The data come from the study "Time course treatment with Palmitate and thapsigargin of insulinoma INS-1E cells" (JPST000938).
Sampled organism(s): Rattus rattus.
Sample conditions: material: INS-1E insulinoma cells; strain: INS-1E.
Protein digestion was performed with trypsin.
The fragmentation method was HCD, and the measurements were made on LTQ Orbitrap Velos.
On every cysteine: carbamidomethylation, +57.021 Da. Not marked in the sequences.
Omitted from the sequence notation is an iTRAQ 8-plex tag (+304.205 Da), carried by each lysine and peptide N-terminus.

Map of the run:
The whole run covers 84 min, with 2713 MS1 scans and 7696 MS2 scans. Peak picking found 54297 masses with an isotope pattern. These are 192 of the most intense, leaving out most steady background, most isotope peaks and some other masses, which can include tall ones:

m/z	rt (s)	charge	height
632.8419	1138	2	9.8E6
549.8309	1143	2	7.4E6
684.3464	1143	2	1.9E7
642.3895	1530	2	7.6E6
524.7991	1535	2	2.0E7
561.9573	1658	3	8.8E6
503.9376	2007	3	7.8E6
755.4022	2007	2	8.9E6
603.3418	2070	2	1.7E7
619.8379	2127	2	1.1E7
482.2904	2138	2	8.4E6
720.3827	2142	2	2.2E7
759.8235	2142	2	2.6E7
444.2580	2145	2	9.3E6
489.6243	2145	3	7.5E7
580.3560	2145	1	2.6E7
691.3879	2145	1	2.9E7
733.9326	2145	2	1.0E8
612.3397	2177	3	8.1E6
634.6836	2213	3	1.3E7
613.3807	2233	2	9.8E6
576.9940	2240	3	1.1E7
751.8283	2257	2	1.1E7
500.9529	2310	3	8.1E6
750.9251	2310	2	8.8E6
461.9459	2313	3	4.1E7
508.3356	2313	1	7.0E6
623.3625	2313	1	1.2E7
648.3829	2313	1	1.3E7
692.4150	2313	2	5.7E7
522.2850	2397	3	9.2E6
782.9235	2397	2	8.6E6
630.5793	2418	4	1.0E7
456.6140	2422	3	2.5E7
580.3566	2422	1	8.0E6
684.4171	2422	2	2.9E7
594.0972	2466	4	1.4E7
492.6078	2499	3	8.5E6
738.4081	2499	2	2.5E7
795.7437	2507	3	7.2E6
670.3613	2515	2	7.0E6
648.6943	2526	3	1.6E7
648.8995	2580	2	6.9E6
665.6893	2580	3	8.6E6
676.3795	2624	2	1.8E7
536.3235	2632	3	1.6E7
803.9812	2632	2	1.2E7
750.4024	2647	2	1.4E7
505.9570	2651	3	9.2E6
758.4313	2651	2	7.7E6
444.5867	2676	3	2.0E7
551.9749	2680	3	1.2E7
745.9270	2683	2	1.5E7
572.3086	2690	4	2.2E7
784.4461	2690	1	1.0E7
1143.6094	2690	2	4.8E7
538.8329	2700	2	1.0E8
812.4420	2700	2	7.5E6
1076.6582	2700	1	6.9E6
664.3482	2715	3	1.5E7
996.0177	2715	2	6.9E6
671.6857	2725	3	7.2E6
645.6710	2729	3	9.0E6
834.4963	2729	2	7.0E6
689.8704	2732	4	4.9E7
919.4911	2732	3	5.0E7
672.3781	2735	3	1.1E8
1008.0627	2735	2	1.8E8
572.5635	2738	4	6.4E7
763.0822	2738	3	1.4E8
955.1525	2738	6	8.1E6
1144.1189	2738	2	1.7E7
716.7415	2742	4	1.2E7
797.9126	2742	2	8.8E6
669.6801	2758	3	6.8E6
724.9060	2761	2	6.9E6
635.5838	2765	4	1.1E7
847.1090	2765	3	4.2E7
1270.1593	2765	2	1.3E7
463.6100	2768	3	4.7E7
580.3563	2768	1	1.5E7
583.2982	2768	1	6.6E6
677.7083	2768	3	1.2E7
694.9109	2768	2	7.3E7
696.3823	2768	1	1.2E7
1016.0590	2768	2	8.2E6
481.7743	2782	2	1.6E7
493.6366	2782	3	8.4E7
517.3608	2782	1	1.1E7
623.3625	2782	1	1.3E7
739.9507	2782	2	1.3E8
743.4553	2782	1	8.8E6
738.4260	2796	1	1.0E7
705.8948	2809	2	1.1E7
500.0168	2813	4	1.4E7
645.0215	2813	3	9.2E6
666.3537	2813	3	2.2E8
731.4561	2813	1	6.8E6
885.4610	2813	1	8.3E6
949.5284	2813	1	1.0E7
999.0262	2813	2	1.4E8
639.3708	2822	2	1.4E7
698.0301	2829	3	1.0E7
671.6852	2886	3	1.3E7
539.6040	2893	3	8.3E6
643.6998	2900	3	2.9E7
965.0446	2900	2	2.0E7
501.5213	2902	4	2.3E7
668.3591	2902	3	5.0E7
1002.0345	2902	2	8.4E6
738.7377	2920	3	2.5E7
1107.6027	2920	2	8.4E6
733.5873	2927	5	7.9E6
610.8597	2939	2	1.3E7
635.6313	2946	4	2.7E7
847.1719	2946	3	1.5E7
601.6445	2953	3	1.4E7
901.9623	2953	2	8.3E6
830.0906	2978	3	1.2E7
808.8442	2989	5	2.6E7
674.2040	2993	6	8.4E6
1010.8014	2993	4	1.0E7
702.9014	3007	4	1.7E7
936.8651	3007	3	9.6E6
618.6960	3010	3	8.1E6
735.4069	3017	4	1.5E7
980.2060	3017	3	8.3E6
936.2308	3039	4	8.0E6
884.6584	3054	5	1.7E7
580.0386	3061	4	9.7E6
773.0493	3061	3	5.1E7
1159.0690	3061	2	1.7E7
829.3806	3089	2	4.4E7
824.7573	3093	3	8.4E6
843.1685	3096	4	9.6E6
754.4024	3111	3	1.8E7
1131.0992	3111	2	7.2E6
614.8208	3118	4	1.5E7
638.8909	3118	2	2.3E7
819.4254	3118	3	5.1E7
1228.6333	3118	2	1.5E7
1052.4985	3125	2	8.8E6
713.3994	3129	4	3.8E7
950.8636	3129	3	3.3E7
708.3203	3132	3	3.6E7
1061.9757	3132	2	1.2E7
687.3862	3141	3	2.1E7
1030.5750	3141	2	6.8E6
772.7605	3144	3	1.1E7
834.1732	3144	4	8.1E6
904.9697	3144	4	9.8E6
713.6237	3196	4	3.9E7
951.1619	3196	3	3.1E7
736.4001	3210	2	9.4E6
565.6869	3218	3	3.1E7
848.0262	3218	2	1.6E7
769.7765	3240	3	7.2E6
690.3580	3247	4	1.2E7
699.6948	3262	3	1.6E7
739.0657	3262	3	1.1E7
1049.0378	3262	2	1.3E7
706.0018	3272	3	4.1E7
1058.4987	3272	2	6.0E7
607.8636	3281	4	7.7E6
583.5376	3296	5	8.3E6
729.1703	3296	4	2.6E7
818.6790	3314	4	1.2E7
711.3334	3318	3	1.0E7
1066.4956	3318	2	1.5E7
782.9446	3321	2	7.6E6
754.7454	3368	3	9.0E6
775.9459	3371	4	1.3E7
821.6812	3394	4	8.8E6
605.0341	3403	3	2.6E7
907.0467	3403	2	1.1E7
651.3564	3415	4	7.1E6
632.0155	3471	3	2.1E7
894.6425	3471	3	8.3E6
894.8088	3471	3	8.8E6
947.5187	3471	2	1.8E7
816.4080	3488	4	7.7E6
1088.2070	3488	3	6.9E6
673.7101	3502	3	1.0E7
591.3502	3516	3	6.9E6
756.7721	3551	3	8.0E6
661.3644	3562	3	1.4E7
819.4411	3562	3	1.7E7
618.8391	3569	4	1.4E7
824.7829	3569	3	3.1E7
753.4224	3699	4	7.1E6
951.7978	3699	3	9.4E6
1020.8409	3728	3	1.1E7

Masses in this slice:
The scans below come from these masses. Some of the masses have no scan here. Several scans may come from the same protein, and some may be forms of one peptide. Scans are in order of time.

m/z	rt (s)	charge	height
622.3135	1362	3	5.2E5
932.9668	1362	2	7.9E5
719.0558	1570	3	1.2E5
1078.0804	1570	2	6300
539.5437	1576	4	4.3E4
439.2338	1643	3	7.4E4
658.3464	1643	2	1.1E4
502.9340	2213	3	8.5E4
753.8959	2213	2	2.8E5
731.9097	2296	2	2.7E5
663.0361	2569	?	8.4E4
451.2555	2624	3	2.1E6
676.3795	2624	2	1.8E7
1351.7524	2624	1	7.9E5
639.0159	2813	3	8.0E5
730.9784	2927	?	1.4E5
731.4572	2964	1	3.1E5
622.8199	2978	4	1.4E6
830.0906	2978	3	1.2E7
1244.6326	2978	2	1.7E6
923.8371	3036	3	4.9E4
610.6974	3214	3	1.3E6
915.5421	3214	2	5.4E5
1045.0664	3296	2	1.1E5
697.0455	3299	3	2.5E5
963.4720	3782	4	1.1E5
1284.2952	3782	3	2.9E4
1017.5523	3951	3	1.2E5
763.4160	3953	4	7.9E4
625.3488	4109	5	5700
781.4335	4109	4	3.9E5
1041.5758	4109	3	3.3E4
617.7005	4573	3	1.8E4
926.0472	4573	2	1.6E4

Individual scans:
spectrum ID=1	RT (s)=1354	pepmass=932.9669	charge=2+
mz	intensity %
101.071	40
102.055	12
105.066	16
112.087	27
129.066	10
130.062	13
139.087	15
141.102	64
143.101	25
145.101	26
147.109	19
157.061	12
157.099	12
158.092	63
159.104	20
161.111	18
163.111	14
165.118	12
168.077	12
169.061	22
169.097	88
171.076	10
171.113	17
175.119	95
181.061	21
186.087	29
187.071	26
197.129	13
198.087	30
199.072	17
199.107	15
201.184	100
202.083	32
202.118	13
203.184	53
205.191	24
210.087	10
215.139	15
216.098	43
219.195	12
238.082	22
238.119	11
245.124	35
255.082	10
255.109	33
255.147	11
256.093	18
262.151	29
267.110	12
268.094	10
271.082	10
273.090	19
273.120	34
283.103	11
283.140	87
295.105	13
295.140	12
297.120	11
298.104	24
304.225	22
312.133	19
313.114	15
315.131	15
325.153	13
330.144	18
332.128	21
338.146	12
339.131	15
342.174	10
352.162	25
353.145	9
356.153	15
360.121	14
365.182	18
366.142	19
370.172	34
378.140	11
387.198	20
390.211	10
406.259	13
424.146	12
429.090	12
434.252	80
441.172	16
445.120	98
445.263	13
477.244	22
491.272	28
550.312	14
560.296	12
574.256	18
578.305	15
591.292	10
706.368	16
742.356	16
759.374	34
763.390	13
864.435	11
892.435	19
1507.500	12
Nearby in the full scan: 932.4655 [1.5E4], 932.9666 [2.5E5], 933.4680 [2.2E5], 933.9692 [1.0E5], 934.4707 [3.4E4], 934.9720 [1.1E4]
Candidate peptides:
- EGSQGELTPANSQSR, secure
Annotated peaks: y1 +R at 175.119, y2 +S at 262.151, y3 +Q at 390.211, y4 +S at 477.244, y5 +N at 591.292, y7 +PA at 759.374, b1 +E at 434.252, b2 +G at 491.272, b3 +S at 578.305, b4 +Q at 706.368, b5 +G at 763.390, b6 +E at 892.435, y1-NH3 at 158.092, y2-NH3 at 245.124, y5-NH3 at 574.256, y7-NH3 at 742.356, b3-H2O at 560.296, a1 at 406.259, a3 at 550.312, a6 at 864.435, int GSQ-H2O at 255.109, int GSQ at 273.120, int PAN at 283.140, int QGE-H2O at 297.120, int NSQ-H2O at 312.133, int QGE at 315.131, int NSQ at 330.144, int PANS at 370.172, immonium Q at 101.071, immonium E at 102.055, immonium R-NH3 at 112.087

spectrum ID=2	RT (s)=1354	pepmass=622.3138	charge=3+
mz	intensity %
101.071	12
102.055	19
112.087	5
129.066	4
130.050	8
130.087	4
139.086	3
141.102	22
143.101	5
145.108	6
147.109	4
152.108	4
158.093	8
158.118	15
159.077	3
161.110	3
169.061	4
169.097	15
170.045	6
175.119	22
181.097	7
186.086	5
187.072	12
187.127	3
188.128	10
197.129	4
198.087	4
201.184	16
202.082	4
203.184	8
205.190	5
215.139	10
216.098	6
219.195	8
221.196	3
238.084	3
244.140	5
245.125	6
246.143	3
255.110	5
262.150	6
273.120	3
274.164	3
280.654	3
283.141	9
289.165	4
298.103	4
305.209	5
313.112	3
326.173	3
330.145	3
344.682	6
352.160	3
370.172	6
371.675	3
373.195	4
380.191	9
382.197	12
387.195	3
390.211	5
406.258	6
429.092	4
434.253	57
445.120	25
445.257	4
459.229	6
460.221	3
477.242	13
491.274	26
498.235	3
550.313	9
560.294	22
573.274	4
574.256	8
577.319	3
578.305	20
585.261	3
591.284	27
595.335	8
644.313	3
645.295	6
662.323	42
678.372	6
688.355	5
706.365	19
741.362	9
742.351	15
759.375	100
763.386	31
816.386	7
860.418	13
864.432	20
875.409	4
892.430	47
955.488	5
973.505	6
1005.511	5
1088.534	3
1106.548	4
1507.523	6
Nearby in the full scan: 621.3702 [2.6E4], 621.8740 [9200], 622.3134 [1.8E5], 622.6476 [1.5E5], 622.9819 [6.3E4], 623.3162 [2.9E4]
The same neutral mass as scan 1, at another charge and at about the same time. The peaks in common include that scan's b5, b6, y1, y2, y3, y4, y5 and y7.
Candidate peptides:
- EGSQGELTPANSQSR, secure
Annotated peaks: y1 +R at 175.119, y2 +S at 262.150, y3 +Q at 390.211, y4 +S at 477.242, y5 +N at 591.284, y6 +A at 662.323, y7 +P at 759.375, y7(2+) at 380.191, y8 +T at 860.418, y9 +L at 973.505, y12(2+) +QGE at 644.313, b1 +E at 434.253, b2 +G at 491.274, b3 +S at 578.305, b4 +Q at 706.365, b5 +G at 763.386, b6 +E at 892.430, b7 +L at 1005.511, b8 +T at 1106.548, y1-NH3 at 158.093, y2-H2O at 244.140, y2-NH3 at 245.125, y4-H2O at 459.229, y4-NH3 at 460.221, y5-H2O at 573.274, y5-NH3 at 574.256, y6-NH3 at 645.295, y7-H2O at 741.362, y7-NH3 at 742.351, y7-NH3(2+) at 371.675, y9-H2O at 955.488, b3-H2O at 560.294, b4-H2O at 688.355, b6-NH3 at 875.409, b8-H2O at 1088.534, a1 at 406.258, a3 at 550.313, a4 at 678.372, a6 at 864.432, int PA-CO at 141.102, int GE-CO at 159.077, int GE-H2O at 169.061, int PA at 169.097, int QG at 186.086, int GE at 187.072, int LT-H2O at 197.129, int SQ-H2O at 198.087, int NS at 202.082, int LT at 215.139, int SQ at 216.098, int GSQ-H2O at 255.110, int GSQ at 273.120, int PAN at 283.141, int NSQ at 330.145, int PANS at 370.172, int PANSQ at 498.235, int PANSQS at 585.261, immonium Q at 101.071, immonium E at 102.055, immonium R-NH3 at 112.087, whole tag at 305.209

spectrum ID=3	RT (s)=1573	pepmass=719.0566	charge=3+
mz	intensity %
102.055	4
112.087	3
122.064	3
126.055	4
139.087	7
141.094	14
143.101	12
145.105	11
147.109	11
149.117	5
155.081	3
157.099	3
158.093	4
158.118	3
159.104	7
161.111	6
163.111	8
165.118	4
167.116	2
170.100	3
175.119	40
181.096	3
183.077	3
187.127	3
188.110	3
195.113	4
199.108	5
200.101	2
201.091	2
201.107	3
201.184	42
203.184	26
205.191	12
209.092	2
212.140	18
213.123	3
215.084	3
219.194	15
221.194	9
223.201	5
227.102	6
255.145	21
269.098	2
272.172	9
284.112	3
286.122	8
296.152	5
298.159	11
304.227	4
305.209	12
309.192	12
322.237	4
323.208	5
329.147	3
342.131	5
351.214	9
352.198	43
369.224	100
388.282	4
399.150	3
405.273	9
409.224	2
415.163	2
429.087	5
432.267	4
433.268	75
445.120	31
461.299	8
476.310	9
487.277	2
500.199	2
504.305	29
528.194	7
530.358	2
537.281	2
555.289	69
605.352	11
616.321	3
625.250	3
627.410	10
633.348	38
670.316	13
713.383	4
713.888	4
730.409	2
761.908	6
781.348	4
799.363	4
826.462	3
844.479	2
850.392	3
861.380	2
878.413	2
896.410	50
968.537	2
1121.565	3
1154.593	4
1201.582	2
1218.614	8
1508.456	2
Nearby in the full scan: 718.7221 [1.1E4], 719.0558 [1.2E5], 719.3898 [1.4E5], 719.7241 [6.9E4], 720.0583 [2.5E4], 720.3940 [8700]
Candidate peptides:
- QAEPPKPEDGEPPR, secure
Annotated peaks: y1 +R at 175.119, y2 +P at 272.172, y3 +P at 369.224, y5 +GE at 555.289, y6 +D at 670.316, y7 +E at 799.363, y8 +P at 896.410, y10(2+) +PK at 713.383, y11(2+) +P at 761.908, b1 +Q at 433.268, b2 +A at 504.305, b3 +E at 633.348, b4 +P at 730.409, y1-NH3 at 158.093, y2-NH3 at 255.145, y3-H2O at 351.214, y3-NH3 at 352.198, y5-H2O at 537.281, y7-H2O at 781.348, y8-H2O at 878.413, b2-NH3 at 487.277, b3-NH3 at 616.321, a1 at 405.273, a2 at 476.310, a3 at 605.352, int PP-CO at 167.116, int AE-H2O at 183.077, int PP at 195.113, int EP-CO at 199.108, int AE at 201.091, int EP-H2O at 209.092, int EP at 227.102, int PED at 342.131, int PEDG at 399.150, int PEDGE at 528.194, int PK at 530.358, int PEDGEP at 625.250, int PPK at 627.410, int PPKPED at 968.537, immonium E at 102.055, immonium R-NH3 at 112.087, whole tag at 305.209, y10(2+) 13C at 713.888

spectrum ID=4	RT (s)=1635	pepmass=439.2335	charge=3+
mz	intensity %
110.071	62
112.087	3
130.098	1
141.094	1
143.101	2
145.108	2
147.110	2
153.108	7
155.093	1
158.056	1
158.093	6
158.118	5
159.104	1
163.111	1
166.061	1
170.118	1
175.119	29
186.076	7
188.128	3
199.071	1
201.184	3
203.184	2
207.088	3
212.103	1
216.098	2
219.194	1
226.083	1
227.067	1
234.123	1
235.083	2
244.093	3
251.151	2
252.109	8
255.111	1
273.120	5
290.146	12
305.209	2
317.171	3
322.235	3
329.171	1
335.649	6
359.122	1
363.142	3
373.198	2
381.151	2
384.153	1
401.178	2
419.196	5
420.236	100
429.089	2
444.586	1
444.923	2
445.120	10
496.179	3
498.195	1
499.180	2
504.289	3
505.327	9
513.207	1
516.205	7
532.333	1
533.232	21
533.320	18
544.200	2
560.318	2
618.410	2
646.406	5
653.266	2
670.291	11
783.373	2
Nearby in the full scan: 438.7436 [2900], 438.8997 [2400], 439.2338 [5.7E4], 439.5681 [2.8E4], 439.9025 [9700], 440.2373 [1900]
Candidate peptides:
- DLLHNEDR, secure
Annotated peaks: y1 +R at 175.119, y2 +D at 290.146, y4 +NE at 533.232, y5 +H at 670.291, y5(2+) at 335.649, y6 +L at 783.373, b1 +D at 420.236, b2 +L at 533.320, b3 +L at 646.406, y1-NH3 at 158.093, y2-NH3 at 273.120, y3-H2O at 401.178, y4-NH3 at 516.205, y5-NH3 at 653.266, a2 at 505.327, a3 at 618.410, int NE-CO at 216.098, int NE-H2O at 226.083, int NE at 244.093, int LH at 251.151, int HN at 252.109, int NED at 359.122, int HNE-H2O at 363.142, int HNE at 381.151, int HNED at 496.179, immonium H at 110.071, immonium R-NH3 at 112.087, whole tag at 305.209

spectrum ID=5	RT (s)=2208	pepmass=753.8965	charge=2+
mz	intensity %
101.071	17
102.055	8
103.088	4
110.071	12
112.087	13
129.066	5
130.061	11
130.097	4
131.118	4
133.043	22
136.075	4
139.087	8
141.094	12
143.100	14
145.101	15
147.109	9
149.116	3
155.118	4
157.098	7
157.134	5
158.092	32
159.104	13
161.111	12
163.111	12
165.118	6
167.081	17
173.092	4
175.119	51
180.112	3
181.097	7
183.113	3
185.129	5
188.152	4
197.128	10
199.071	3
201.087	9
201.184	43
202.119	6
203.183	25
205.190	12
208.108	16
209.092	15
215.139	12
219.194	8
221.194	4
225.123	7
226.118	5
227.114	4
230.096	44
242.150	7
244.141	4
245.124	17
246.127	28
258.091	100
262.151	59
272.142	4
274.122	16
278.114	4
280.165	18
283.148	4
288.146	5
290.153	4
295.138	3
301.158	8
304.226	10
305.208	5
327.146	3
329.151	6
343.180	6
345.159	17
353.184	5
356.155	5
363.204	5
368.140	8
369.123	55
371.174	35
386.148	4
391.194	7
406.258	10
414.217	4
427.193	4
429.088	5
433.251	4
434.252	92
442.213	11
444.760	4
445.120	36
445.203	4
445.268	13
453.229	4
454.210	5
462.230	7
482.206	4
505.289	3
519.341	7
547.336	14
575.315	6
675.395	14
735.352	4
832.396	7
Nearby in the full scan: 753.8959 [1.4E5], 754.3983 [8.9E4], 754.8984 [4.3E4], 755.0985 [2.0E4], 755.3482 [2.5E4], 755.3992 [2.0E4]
Candidate peptides:
- EIQPCLAESR, secure
Annotated peaks: y1 +R at 175.119, y2 +S at 262.151, y3 +E at 391.194, y4 +A at 462.230, y5 +L at 575.315, y6 +C at 735.352, y7 +P at 832.396, b1 +E at 434.252, b2 +I at 547.336, b3 +Q at 675.395, y1-NH3 at 158.092, y2-H2O at 244.141, y2-NH3 at 245.124, y4-NH3 at 445.203, a1 at 406.258, a2 at 519.341, int CLA at 345.159, int PCL at 371.174, int QPC at 386.148, int PCLA at 442.213, immonium Q at 101.071, immonium E at 102.055, immonium R-NH3 at 112.087, immonium C(cam) at 133.043, whole tag at 305.208

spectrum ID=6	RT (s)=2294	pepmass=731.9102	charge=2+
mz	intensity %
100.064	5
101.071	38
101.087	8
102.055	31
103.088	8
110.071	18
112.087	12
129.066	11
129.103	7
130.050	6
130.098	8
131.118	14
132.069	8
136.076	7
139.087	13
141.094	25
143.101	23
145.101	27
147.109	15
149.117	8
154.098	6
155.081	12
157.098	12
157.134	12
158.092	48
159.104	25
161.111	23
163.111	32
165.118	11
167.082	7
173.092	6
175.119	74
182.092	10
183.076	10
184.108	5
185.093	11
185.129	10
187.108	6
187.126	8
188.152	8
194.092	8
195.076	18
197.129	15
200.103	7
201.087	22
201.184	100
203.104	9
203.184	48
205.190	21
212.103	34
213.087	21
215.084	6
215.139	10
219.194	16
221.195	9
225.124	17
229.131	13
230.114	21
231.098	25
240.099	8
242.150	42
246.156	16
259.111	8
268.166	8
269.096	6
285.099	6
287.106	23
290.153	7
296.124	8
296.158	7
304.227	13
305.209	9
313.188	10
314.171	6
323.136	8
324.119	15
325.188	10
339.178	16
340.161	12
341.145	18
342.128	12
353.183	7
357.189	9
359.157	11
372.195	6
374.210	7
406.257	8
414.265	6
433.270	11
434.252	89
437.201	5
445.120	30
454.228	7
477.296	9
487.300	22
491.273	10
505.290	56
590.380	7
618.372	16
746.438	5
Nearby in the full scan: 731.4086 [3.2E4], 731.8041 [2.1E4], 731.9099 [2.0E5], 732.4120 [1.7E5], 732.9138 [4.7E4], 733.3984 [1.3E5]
Candidate peptides:
- EAIQTEIQAR, secure
Annotated peaks: y1 +R at 175.119, y2 +A at 246.156, y3 +Q at 374.210, y4 +I at 487.300, b1 +E at 434.252, b2 +A at 505.290, b3 +I at 618.372, b4 +Q at 746.438, y1-NH3 at 158.092, y2-NH3 at 229.131, y3-NH3 at 357.189, a1 at 406.257, a2 at 477.296, a3 at 590.380, int AIQ at 313.188, int QTE-H2O at 341.145, int QTE at 359.157, immonium Q at 101.071, immonium E at 102.055, immonium R-NH3 at 112.087, whole tag at 305.209

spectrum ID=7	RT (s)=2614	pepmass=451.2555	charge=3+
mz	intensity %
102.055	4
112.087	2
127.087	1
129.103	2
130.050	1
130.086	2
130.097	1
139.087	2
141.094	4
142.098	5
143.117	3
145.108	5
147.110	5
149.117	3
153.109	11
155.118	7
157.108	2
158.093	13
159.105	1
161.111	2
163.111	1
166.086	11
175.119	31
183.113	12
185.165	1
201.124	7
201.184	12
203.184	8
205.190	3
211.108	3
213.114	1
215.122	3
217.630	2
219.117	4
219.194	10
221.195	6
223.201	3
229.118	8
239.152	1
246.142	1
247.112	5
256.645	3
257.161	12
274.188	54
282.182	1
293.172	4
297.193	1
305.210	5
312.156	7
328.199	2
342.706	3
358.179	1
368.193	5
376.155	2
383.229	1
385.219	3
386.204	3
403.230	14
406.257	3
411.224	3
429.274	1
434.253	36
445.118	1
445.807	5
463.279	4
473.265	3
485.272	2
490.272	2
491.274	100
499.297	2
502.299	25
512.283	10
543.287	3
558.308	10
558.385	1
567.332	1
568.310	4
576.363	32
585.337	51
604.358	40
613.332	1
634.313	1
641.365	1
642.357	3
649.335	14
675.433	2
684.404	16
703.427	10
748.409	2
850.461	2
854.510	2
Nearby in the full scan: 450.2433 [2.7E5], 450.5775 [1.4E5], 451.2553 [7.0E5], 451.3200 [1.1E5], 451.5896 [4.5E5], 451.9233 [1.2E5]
Candidate peptides:
- EGLVM(+15.99)VEVR, secure
Annotated peaks: y1 +R at 175.119, y2 +V at 274.188, y3 +E at 403.230, y4 +V at 502.299, y5 +M(+15.99) at 649.335, y6 +V at 748.409, b1 +E at 434.253, b2 +G at 491.274, b3 +L at 604.358, b4 +V at 703.427, b5 +M(+15.99) at 850.461, y1-H2O at 157.108, y1-NH3 at 158.093, y2-NH3 at 257.161, y3-H2O at 385.219, y3-NH3 at 386.204, y4-NH3 at 485.272, y5-CH4SO at 585.337, y6-CH4SO at 684.404, y8-CH4SO at 854.510, b2-H2O at 473.265, a1 at 406.257, a2 at 463.279, a3 at 576.363, a4 at 675.433, int VE-CO at 201.124, int VE-H2O at 211.108, int VM(+15.99)-CO at 219.117, int VE at 229.118, int VM(+15.99) at 247.112, int M(+15.99)VE at 376.155, immonium E at 102.055, immonium R-NH3 at 112.087, whole tag at 305.210

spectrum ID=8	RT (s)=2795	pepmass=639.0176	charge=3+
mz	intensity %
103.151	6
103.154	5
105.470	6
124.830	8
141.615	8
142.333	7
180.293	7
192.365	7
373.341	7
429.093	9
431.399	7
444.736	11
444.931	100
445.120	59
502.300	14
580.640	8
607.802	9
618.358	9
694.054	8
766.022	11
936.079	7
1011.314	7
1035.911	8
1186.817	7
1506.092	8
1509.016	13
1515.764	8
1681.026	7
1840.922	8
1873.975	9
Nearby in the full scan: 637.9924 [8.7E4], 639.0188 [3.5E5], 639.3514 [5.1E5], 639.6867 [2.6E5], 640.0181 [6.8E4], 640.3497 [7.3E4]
Candidate peptides: unidentified

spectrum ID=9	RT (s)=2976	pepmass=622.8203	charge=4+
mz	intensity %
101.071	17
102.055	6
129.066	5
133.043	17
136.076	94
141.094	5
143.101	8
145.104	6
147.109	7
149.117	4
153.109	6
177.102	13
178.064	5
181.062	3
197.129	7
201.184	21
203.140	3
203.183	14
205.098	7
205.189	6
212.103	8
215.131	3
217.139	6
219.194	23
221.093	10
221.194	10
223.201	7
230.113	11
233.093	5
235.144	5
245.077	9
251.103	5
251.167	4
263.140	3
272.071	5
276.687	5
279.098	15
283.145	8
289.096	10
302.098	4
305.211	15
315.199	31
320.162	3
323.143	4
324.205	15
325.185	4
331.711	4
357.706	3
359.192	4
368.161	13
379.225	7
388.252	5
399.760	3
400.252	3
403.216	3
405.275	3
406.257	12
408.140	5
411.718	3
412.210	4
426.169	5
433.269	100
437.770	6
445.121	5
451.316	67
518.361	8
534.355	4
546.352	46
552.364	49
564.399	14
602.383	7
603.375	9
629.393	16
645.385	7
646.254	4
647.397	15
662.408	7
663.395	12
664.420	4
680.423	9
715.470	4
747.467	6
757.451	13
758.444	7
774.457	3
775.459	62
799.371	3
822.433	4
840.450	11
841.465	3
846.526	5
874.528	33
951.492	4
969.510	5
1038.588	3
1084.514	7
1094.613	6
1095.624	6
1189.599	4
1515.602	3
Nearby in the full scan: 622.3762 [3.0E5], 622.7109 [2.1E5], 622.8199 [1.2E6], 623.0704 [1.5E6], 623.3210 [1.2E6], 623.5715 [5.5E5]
Candidate peptides:
- QITQVYGFYDECQTK, secure
Annotated peaks: y1 +K at 451.316, y2 +T at 552.364, y2(2+) at 276.687, y3 +Q at 680.423, y4 +C at 840.450, y6 +DE at 1084.514, b1 +Q at 433.269, b2 +I at 546.352, b3 +T at 647.397, b4 +Q at 775.459, b5 +V at 874.528, b7 +YG at 1094.613, y2-H2O at 534.355, y3-H2O at 662.408, y3-NH3 at 663.395, y3-H2O(2+) at 331.711, y4-H2O at 822.433, y4-NH3(2+) at 412.210, y5-H2O at 951.492, b3-H2O at 629.393, b4-H2O at 757.451, a1 at 405.275, a2 at 518.361, a4 at 747.467, a5 at 846.526, int GF-CO at 177.102, int GF at 205.098, int TQ-H2O at 212.103, int YG at 221.093, int TQ at 230.113, int VY-CO at 235.144, int DE at 245.077, int YD-CO at 251.103, int VY at 263.140, int YD at 279.098, int CQ at 289.096, int VYG at 320.162, int YGF at 368.161, int YDE at 408.140, int FYD at 426.169, immonium Q at 101.071, immonium E at 102.055, immonium C(cam) at 133.043, immonium Y at 136.076, whole tag at 305.211, b4-H2O 13C at 758.444, y4 13C at 841.465, b7 13C at 1095.624

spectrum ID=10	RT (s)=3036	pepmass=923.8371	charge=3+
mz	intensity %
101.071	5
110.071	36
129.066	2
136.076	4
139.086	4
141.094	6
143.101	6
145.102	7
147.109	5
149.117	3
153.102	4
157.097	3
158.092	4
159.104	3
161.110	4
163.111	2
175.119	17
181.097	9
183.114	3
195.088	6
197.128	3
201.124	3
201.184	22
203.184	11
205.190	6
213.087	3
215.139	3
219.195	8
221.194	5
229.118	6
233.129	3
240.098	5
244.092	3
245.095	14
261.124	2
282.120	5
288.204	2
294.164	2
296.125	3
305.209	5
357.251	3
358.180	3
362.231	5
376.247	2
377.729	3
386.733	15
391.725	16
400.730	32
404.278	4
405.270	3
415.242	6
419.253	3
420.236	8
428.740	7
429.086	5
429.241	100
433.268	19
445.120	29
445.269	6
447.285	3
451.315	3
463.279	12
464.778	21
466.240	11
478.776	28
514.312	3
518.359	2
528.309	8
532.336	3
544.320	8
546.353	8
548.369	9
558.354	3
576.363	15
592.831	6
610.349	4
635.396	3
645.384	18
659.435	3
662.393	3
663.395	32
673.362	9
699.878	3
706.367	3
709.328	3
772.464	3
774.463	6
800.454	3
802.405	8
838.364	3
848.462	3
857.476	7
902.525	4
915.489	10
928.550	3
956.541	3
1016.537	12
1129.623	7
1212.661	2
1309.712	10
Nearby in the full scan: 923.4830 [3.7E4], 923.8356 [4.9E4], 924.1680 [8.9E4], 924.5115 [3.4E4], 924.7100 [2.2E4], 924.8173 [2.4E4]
Candidate peptides:
- QLLDQVEQIQKEQDYQR, probable
Annotated peaks: y1 +R at 175.119, y3 +YQ at 466.240, y5 +QD at 709.328, y6 +E at 838.364, y8(2+) +QK at 699.878, b1 +Q at 433.268, b2 +L at 546.353, b3 +L at 659.435, b4 +D at 774.463, b5 +Q at 902.525, y1-NH3 at 158.092, a1 at 405.270, a2 at 518.359, immonium Q at 101.071, immonium Y at 136.076, whole tag at 305.209

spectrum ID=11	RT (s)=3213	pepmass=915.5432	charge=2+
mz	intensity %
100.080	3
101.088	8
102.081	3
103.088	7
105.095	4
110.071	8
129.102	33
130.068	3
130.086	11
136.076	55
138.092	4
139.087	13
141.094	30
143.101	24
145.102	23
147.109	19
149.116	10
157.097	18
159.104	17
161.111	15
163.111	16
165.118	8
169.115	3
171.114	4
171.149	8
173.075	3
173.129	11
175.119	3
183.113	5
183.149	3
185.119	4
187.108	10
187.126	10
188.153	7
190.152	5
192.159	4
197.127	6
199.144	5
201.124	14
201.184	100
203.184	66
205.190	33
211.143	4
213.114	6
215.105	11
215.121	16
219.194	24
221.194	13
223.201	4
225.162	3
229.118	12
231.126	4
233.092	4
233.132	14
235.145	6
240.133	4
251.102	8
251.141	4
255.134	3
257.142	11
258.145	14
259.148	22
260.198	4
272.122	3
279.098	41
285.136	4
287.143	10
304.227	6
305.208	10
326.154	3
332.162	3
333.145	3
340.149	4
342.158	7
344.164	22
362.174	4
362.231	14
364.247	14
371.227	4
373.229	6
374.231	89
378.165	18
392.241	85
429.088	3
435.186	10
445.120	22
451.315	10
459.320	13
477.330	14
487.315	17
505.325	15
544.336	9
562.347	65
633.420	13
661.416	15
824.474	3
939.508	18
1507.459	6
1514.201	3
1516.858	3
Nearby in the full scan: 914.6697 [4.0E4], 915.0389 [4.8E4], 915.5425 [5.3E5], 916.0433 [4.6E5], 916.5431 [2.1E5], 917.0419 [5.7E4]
Candidate peptides:
- SIGVYDVVELK, secure
Annotated peaks: y1 +K at 451.315, b1 +S at 392.241, b2 +I at 505.325, b3 +G at 562.347, b4 +V at 661.416, b5 +Y at 824.474, b6 +D at 939.508, b2-H2O at 487.315, b3-H2O at 544.336, a1 at 364.247, a2 at 477.330, a4 at 633.420, int VYD at 378.165, int GVYD at 435.186, immonium Y at 136.076, whole tag at 305.208

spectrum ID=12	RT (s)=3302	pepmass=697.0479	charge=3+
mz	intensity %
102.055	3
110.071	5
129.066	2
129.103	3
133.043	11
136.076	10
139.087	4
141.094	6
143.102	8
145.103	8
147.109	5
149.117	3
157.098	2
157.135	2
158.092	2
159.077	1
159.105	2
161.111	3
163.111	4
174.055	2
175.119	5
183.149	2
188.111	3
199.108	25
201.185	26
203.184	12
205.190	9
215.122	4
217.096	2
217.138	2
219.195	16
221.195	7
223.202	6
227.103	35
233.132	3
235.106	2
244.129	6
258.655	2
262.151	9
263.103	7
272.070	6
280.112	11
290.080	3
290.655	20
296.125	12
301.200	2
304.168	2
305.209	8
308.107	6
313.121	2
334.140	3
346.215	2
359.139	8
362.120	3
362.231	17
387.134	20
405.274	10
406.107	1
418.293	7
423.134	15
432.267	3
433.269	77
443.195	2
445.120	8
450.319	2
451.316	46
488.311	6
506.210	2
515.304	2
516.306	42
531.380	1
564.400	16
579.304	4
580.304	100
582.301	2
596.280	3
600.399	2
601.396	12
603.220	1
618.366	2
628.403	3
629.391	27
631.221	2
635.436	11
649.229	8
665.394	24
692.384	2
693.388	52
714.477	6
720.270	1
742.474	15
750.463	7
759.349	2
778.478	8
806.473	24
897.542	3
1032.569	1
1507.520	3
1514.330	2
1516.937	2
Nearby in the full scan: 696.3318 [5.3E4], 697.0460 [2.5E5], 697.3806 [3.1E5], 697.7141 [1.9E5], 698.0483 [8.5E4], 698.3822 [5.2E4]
Candidate peptides:
- GAM(+15.99)LLPECFDALK, secure
Annotated peaks: y1 +K at 451.316, y2 +L at 564.400, y3 +A at 635.436, y4 +D at 750.463, b1 +G at 362.231, b2 +A at 433.269, b3 +M(+15.99) at 580.304, b4 +L at 693.388, b5 +L at 806.473, b7 +PE at 1032.569, b3-CH4SO at 516.306, b4-CH4SO at 629.391, b5-CH4SO at 742.474, a2 at 405.274, a4 at 665.394, a5 at 778.478, int FDA at 334.140, int PEC at 387.134, int CFD at 423.134, int PECFD at 649.229, int PECFDA at 720.270, immonium E at 102.055, immonium C(cam) at 133.043, whole tag at 305.209

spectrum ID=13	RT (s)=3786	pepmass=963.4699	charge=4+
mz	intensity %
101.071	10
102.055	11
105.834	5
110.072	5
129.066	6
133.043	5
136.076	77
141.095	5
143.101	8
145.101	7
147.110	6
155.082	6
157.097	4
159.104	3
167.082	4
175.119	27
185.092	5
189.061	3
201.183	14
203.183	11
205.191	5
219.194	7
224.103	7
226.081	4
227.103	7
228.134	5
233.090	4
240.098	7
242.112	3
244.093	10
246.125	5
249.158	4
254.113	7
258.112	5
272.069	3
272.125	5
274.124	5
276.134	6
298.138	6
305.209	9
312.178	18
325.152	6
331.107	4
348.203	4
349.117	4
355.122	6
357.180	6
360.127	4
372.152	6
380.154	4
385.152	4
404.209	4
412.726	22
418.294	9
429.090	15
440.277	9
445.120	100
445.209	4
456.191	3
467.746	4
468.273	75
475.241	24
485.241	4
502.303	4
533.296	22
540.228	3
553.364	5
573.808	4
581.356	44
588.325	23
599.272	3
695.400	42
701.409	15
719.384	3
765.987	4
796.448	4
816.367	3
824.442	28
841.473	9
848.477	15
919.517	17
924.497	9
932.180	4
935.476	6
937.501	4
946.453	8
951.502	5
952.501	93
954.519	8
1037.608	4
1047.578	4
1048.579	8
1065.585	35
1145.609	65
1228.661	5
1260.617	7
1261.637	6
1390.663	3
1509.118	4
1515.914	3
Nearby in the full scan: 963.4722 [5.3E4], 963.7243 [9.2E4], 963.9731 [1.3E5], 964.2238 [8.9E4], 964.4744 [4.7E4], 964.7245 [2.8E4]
Candidate peptides:
- YLNEQLYSGPSSAAQCLFQEDPEAFLLYHR, secure
Annotated peaks: y1 +R at 175.119, y2 +H at 312.178, y3 +Y at 475.241, y4 +L at 588.325, y5 +L at 701.409, y6 +F at 848.477, y7 +A at 919.517, y9 +PE at 1145.609, y10 +D at 1260.617, b1 +Y at 468.273, b2 +L at 581.356, b3 +N at 695.400, b4 +E at 824.442, b5 +Q at 952.501, b6 +L at 1065.585, b7 +Y at 1228.661, b5-NH3 at 935.476, b6-H2O at 1047.578, a1 at 440.277, a2 at 553.364, a4 at 796.448, a5 at 924.497, int GP at 155.082, int PS-CO at 157.097, int PS-H2O at 167.082, int PS at 185.092, int SGP-H2O at 224.103, int NE-H2O at 226.081, int PE at 227.103, int LN at 228.134, int EQ-H2O at 240.098, int SGP at 242.112, int NE at 244.093, int CL-CO at 246.125, int PSS-H2O at 254.113, int EQ at 258.112, int PSS at 272.125, int CL at 274.124, int FQ at 276.134, int PEA at 298.138, int LNE at 357.180, int NEQ at 372.152, int PEAF at 445.209, int LNEQ at 485.241, immonium Q at 101.071, immonium E at 102.055, immonium H at 110.072, immonium C(cam) at 133.043, immonium Y at 136.076, whole tag at 305.209, y10 13C at 1261.637

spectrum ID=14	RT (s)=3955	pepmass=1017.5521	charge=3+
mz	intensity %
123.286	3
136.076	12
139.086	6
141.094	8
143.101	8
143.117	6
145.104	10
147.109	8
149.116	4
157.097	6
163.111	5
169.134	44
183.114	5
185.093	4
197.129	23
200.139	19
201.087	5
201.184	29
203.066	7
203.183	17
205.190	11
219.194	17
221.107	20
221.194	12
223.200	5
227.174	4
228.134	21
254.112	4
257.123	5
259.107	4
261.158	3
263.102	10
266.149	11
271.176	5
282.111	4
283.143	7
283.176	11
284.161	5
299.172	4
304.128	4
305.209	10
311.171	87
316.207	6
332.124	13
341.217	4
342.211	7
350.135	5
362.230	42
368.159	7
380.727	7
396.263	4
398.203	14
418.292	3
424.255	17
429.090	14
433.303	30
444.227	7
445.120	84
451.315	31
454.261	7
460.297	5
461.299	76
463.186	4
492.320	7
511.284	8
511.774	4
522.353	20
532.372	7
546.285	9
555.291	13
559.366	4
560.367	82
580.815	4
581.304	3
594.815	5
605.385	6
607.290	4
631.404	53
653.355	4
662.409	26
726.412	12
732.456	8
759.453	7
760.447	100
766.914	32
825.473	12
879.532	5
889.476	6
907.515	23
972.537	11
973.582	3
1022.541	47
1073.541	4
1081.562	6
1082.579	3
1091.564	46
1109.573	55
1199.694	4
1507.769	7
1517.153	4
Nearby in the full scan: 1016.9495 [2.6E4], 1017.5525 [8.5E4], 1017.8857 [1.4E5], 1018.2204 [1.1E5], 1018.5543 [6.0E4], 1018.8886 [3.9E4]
Candidate peptides:
- GVVAEFDSPVNLIAAGGIFYGM(+15.99)AK, secure
Annotated peaks: y1 +K at 451.315, y2 +A at 522.353, y4 +GM(+15.99) at 726.412, y5 +Y at 889.476, b1 +G at 362.230, b2 +V at 461.299, b3 +V at 560.367, b4 +A at 631.404, b5 +E at 760.447, b6 +F at 907.515, b7 +D at 1022.541, b8 +S at 1109.573, y3-CH4SO at 605.385, y4-CH4SO at 662.409, y5-CH4SO at 825.473, y6-CH4SO at 972.537, b8-H2O at 1091.564, a2 at 433.303, a3 at 532.372, a5 at 732.456, a6 at 879.532, int SP-CO at 157.097, int PV-CO at 169.134, int SP at 185.093, int PV at 197.129, int NL-CO at 200.139, int AE at 201.087, int DS at 203.066, int LI at 227.174, int NL at 228.134, int AAGG at 257.123, int IF at 261.158, int FD at 263.102, int SPV-H2O at 266.149, int SPV at 284.161, int AGGI at 299.172, int PVN at 311.171, int FDS-H2O at 332.124, int NLI at 341.217, int FDS at 350.135, int FYG at 368.159, int SPVN at 398.203, int PVNL at 424.255, int AEFD at 463.186, immonium Y at 136.076, whole tag at 305.209

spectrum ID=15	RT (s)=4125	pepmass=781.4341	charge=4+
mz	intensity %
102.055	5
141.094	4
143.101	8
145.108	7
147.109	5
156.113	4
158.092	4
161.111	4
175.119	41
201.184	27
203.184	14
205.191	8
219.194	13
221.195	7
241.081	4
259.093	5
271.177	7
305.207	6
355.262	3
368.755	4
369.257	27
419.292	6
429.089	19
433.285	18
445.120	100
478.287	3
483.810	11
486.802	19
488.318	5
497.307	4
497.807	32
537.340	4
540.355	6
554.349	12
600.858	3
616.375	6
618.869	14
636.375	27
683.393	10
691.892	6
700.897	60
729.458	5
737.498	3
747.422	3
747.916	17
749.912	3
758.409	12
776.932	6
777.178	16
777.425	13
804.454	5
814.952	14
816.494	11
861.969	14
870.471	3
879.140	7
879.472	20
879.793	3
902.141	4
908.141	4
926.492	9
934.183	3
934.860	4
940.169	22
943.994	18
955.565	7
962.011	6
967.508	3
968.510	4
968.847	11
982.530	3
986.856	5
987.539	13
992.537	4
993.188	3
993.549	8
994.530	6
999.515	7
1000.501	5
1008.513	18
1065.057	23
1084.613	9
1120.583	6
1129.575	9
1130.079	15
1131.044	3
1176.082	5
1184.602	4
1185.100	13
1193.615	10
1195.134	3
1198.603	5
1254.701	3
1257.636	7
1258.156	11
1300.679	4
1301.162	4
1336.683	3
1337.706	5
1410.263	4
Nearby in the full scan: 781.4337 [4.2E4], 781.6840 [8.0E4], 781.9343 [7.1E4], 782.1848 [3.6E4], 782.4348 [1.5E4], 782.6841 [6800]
Candidate peptides:
- KQELEEELDEAVERSLQSILR, secure
Annotated peaks: y1 +R at 175.119, y4 +SIL at 488.318, y5 +Q at 616.375, y6 +L at 729.458, y7 +S at 816.494, y8(2+) +R at 486.802, y10(2+) +VE at 600.858, y11(2+) +A at 636.375, y12(2+) +E at 700.897, y13(2+) +D at 758.409, y14(2+) +L at 814.952, y15(2+) +E at 879.472, y16(2+) +E at 943.994, y17(2+) +E at 1008.513, y18(2+) +L at 1065.057, y19(2+) +E at 1129.575, y20(2+) +Q at 1193.615, b1(2+) +K at 369.257, b2(2+) +Q at 433.285, b3(2+) +E at 497.807, b4(2+) +L at 554.349, b5(2+) +E at 618.869, b6(2+) +E at 683.393, b7(2+) +E at 747.916, b8(2+) +L at 804.454, b9(2+) +D at 861.969, b10(2+) +E at 926.492, b11(2+) +A at 962.011, b17(3+) at 879.140, b18(3+) +S at 908.141, y1-NH3 at 158.092, y2-NH3 at 271.177, y8-NH3 at 955.565, y8-NH3(2+) at 478.287, y9-NH3 at 1084.613, y11-NH3 at 1254.701, y12-H2O(2+) at 691.892, y15-H2O(2+) at 870.471, y17-H2O(2+) at 999.515, y19-H2O(2+) at 1120.583, y20-H2O(2+) at 1184.602, y20-NH3(2+) at 1185.100, precursor-H2O(4+) at 776.932, precursor-NH3(4+) at 777.178, int EE-H2O at 241.081, int EE at 259.093, immonium E at 102.055, whole tag at 305.207, precursor-NH3(4+) 13C at 777.425, y19(2+) 13C at 1130.079

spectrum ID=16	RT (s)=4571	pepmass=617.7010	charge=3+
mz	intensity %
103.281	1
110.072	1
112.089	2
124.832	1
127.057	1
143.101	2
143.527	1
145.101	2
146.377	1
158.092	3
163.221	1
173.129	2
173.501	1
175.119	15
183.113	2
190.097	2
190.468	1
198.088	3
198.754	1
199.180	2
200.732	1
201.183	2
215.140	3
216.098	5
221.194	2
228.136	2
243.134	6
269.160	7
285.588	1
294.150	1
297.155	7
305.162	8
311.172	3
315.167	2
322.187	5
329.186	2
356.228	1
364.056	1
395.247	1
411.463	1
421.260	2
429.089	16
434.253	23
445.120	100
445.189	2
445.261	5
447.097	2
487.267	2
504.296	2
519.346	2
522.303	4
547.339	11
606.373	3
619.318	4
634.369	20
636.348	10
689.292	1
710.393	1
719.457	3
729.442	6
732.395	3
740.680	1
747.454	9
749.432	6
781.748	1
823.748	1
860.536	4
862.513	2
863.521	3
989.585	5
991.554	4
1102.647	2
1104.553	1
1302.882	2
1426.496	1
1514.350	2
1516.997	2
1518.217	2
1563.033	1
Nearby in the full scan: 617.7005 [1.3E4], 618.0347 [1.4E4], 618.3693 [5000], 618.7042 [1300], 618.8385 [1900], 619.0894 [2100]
Candidate peptides:
- ELSILELLNTVFR, secure
Annotated peaks: y1 +R at 175.119, y2 +F at 322.187, y3 +V at 421.260, y4 +T at 522.303, y5 +N at 636.348, y6 +L at 749.432, y7 +L at 862.513, y8 +E at 991.554, b1 +E at 434.253, b2 +L at 547.339, b3 +S at 634.369, b4 +I at 747.454, b5 +L at 860.536, b6 +E at 989.585, y1-NH3 at 158.092, y2-NH3 at 305.162, y4-H2O at 504.296, y5-NH3 at 619.318, y6-NH3 at 732.395, b4-H2O at 729.442, a2 at 519.346, a3 at 606.373, a4 at 719.457, int NTV-H2O at 297.155, int LNT-H2O at 311.172, int NTV at 315.167, int LNT at 329.186, immonium R-NH3 at 112.089

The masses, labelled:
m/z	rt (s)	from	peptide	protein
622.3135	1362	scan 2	EGSQGELTPANSQSR	Gps1
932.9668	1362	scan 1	EGSQGELTPANSQSR	Gps1
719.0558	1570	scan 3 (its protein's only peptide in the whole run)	QAEPPKPEDGEPPR	Prrc2c (rests on one peptide)
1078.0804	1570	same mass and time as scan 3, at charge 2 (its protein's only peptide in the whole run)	QAEPPKPEDGEPPR	Prrc2c (rests on one peptide)
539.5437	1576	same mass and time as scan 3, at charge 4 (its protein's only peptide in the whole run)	QAEPPKPEDGEPPR	Prrc2c (rests on one peptide)
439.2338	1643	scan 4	DLLHNEDR	Cpsf7
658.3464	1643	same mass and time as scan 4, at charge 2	DLLHNEDR	Cpsf7
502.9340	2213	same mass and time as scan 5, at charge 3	EIQPCLAESR	Rnf40
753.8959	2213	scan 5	EIQPCLAESR	Rnf40
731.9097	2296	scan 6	EAIQTEIQAR	Syne2
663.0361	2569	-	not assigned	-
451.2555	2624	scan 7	EGLVM(+15.99)VEVR	Snd1
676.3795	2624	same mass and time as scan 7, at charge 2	EGLVM(+15.99)VEVR	Snd1
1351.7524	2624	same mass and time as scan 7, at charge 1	EGLVM(+15.99)VEVR	Snd1
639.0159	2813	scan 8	not assigned	-
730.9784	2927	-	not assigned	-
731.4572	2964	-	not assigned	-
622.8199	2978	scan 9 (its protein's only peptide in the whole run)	QITQVYGFYDECQTK	Ppp6c (rests on one peptide)
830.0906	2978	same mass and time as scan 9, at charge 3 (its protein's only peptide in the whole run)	QITQVYGFYDECQTK	Ppp6c (rests on one peptide)
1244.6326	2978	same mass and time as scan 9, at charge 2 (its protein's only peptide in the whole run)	QITQVYGFYDECQTK	Ppp6c (rests on one peptide)
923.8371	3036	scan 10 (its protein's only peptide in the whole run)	QLLDQVEQIQKEQDYQR	Tmed4 (rests on one peptide)
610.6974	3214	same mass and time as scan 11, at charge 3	SIGVYDVVELK	Cpsf7
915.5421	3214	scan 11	SIGVYDVVELK	Cpsf7
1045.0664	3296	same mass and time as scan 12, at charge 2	GAM(+15.99)LLPECFDALK	Syne2
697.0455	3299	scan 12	GAM(+15.99)LLPECFDALK	Syne2
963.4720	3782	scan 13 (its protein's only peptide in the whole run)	YLNEQLYSGPSSAAQCLFQEDPEAFLLYHR	Rrp8 (rests on one peptide)
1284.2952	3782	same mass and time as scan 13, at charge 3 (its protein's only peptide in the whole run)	YLNEQLYSGPSSAAQCLFQEDPEAFLLYHR	Rrp8 (rests on one peptide)
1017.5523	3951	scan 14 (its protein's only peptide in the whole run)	GVVAEFDSPVNLIAAGGIFYGM(+15.99)AK	Abcc3 (rests on one peptide)
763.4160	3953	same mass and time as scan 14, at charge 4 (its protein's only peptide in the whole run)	GVVAEFDSPVNLIAAGGIFYGM(+15.99)AK	Abcc3 (rests on one peptide)
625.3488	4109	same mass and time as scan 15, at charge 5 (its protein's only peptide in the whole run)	KQELEEELDEAVERSLQSILR	Pcsk2 (rests on one peptide)
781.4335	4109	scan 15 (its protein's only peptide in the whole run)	KQELEEELDEAVERSLQSILR	Pcsk2 (rests on one peptide)
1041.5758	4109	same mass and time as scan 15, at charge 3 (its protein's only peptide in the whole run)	KQELEEELDEAVERSLQSILR	Pcsk2 (rests on one peptide)
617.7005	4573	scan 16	ELSILELLNTVFR	Mybbp1a
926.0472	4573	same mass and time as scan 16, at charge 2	ELSILELLNTVFR	Mybbp1a

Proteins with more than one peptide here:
- Scans 4 and 11: 2 peptides of Cleavage and polyadenylation specificity factor subunit 7 (Cpsf7, Q5XI29, Rattus norvegicus). These scans cover residues 104-114 and 431-438 of its 462 residues.
- Scans 6 and 12: 2 peptides of Nesprin-2 (Syne2, A0A8I5ZNW6, Rattus norvegicus). These scans cover residues 3580-3589 and 4597-4609 of its 6900 residues.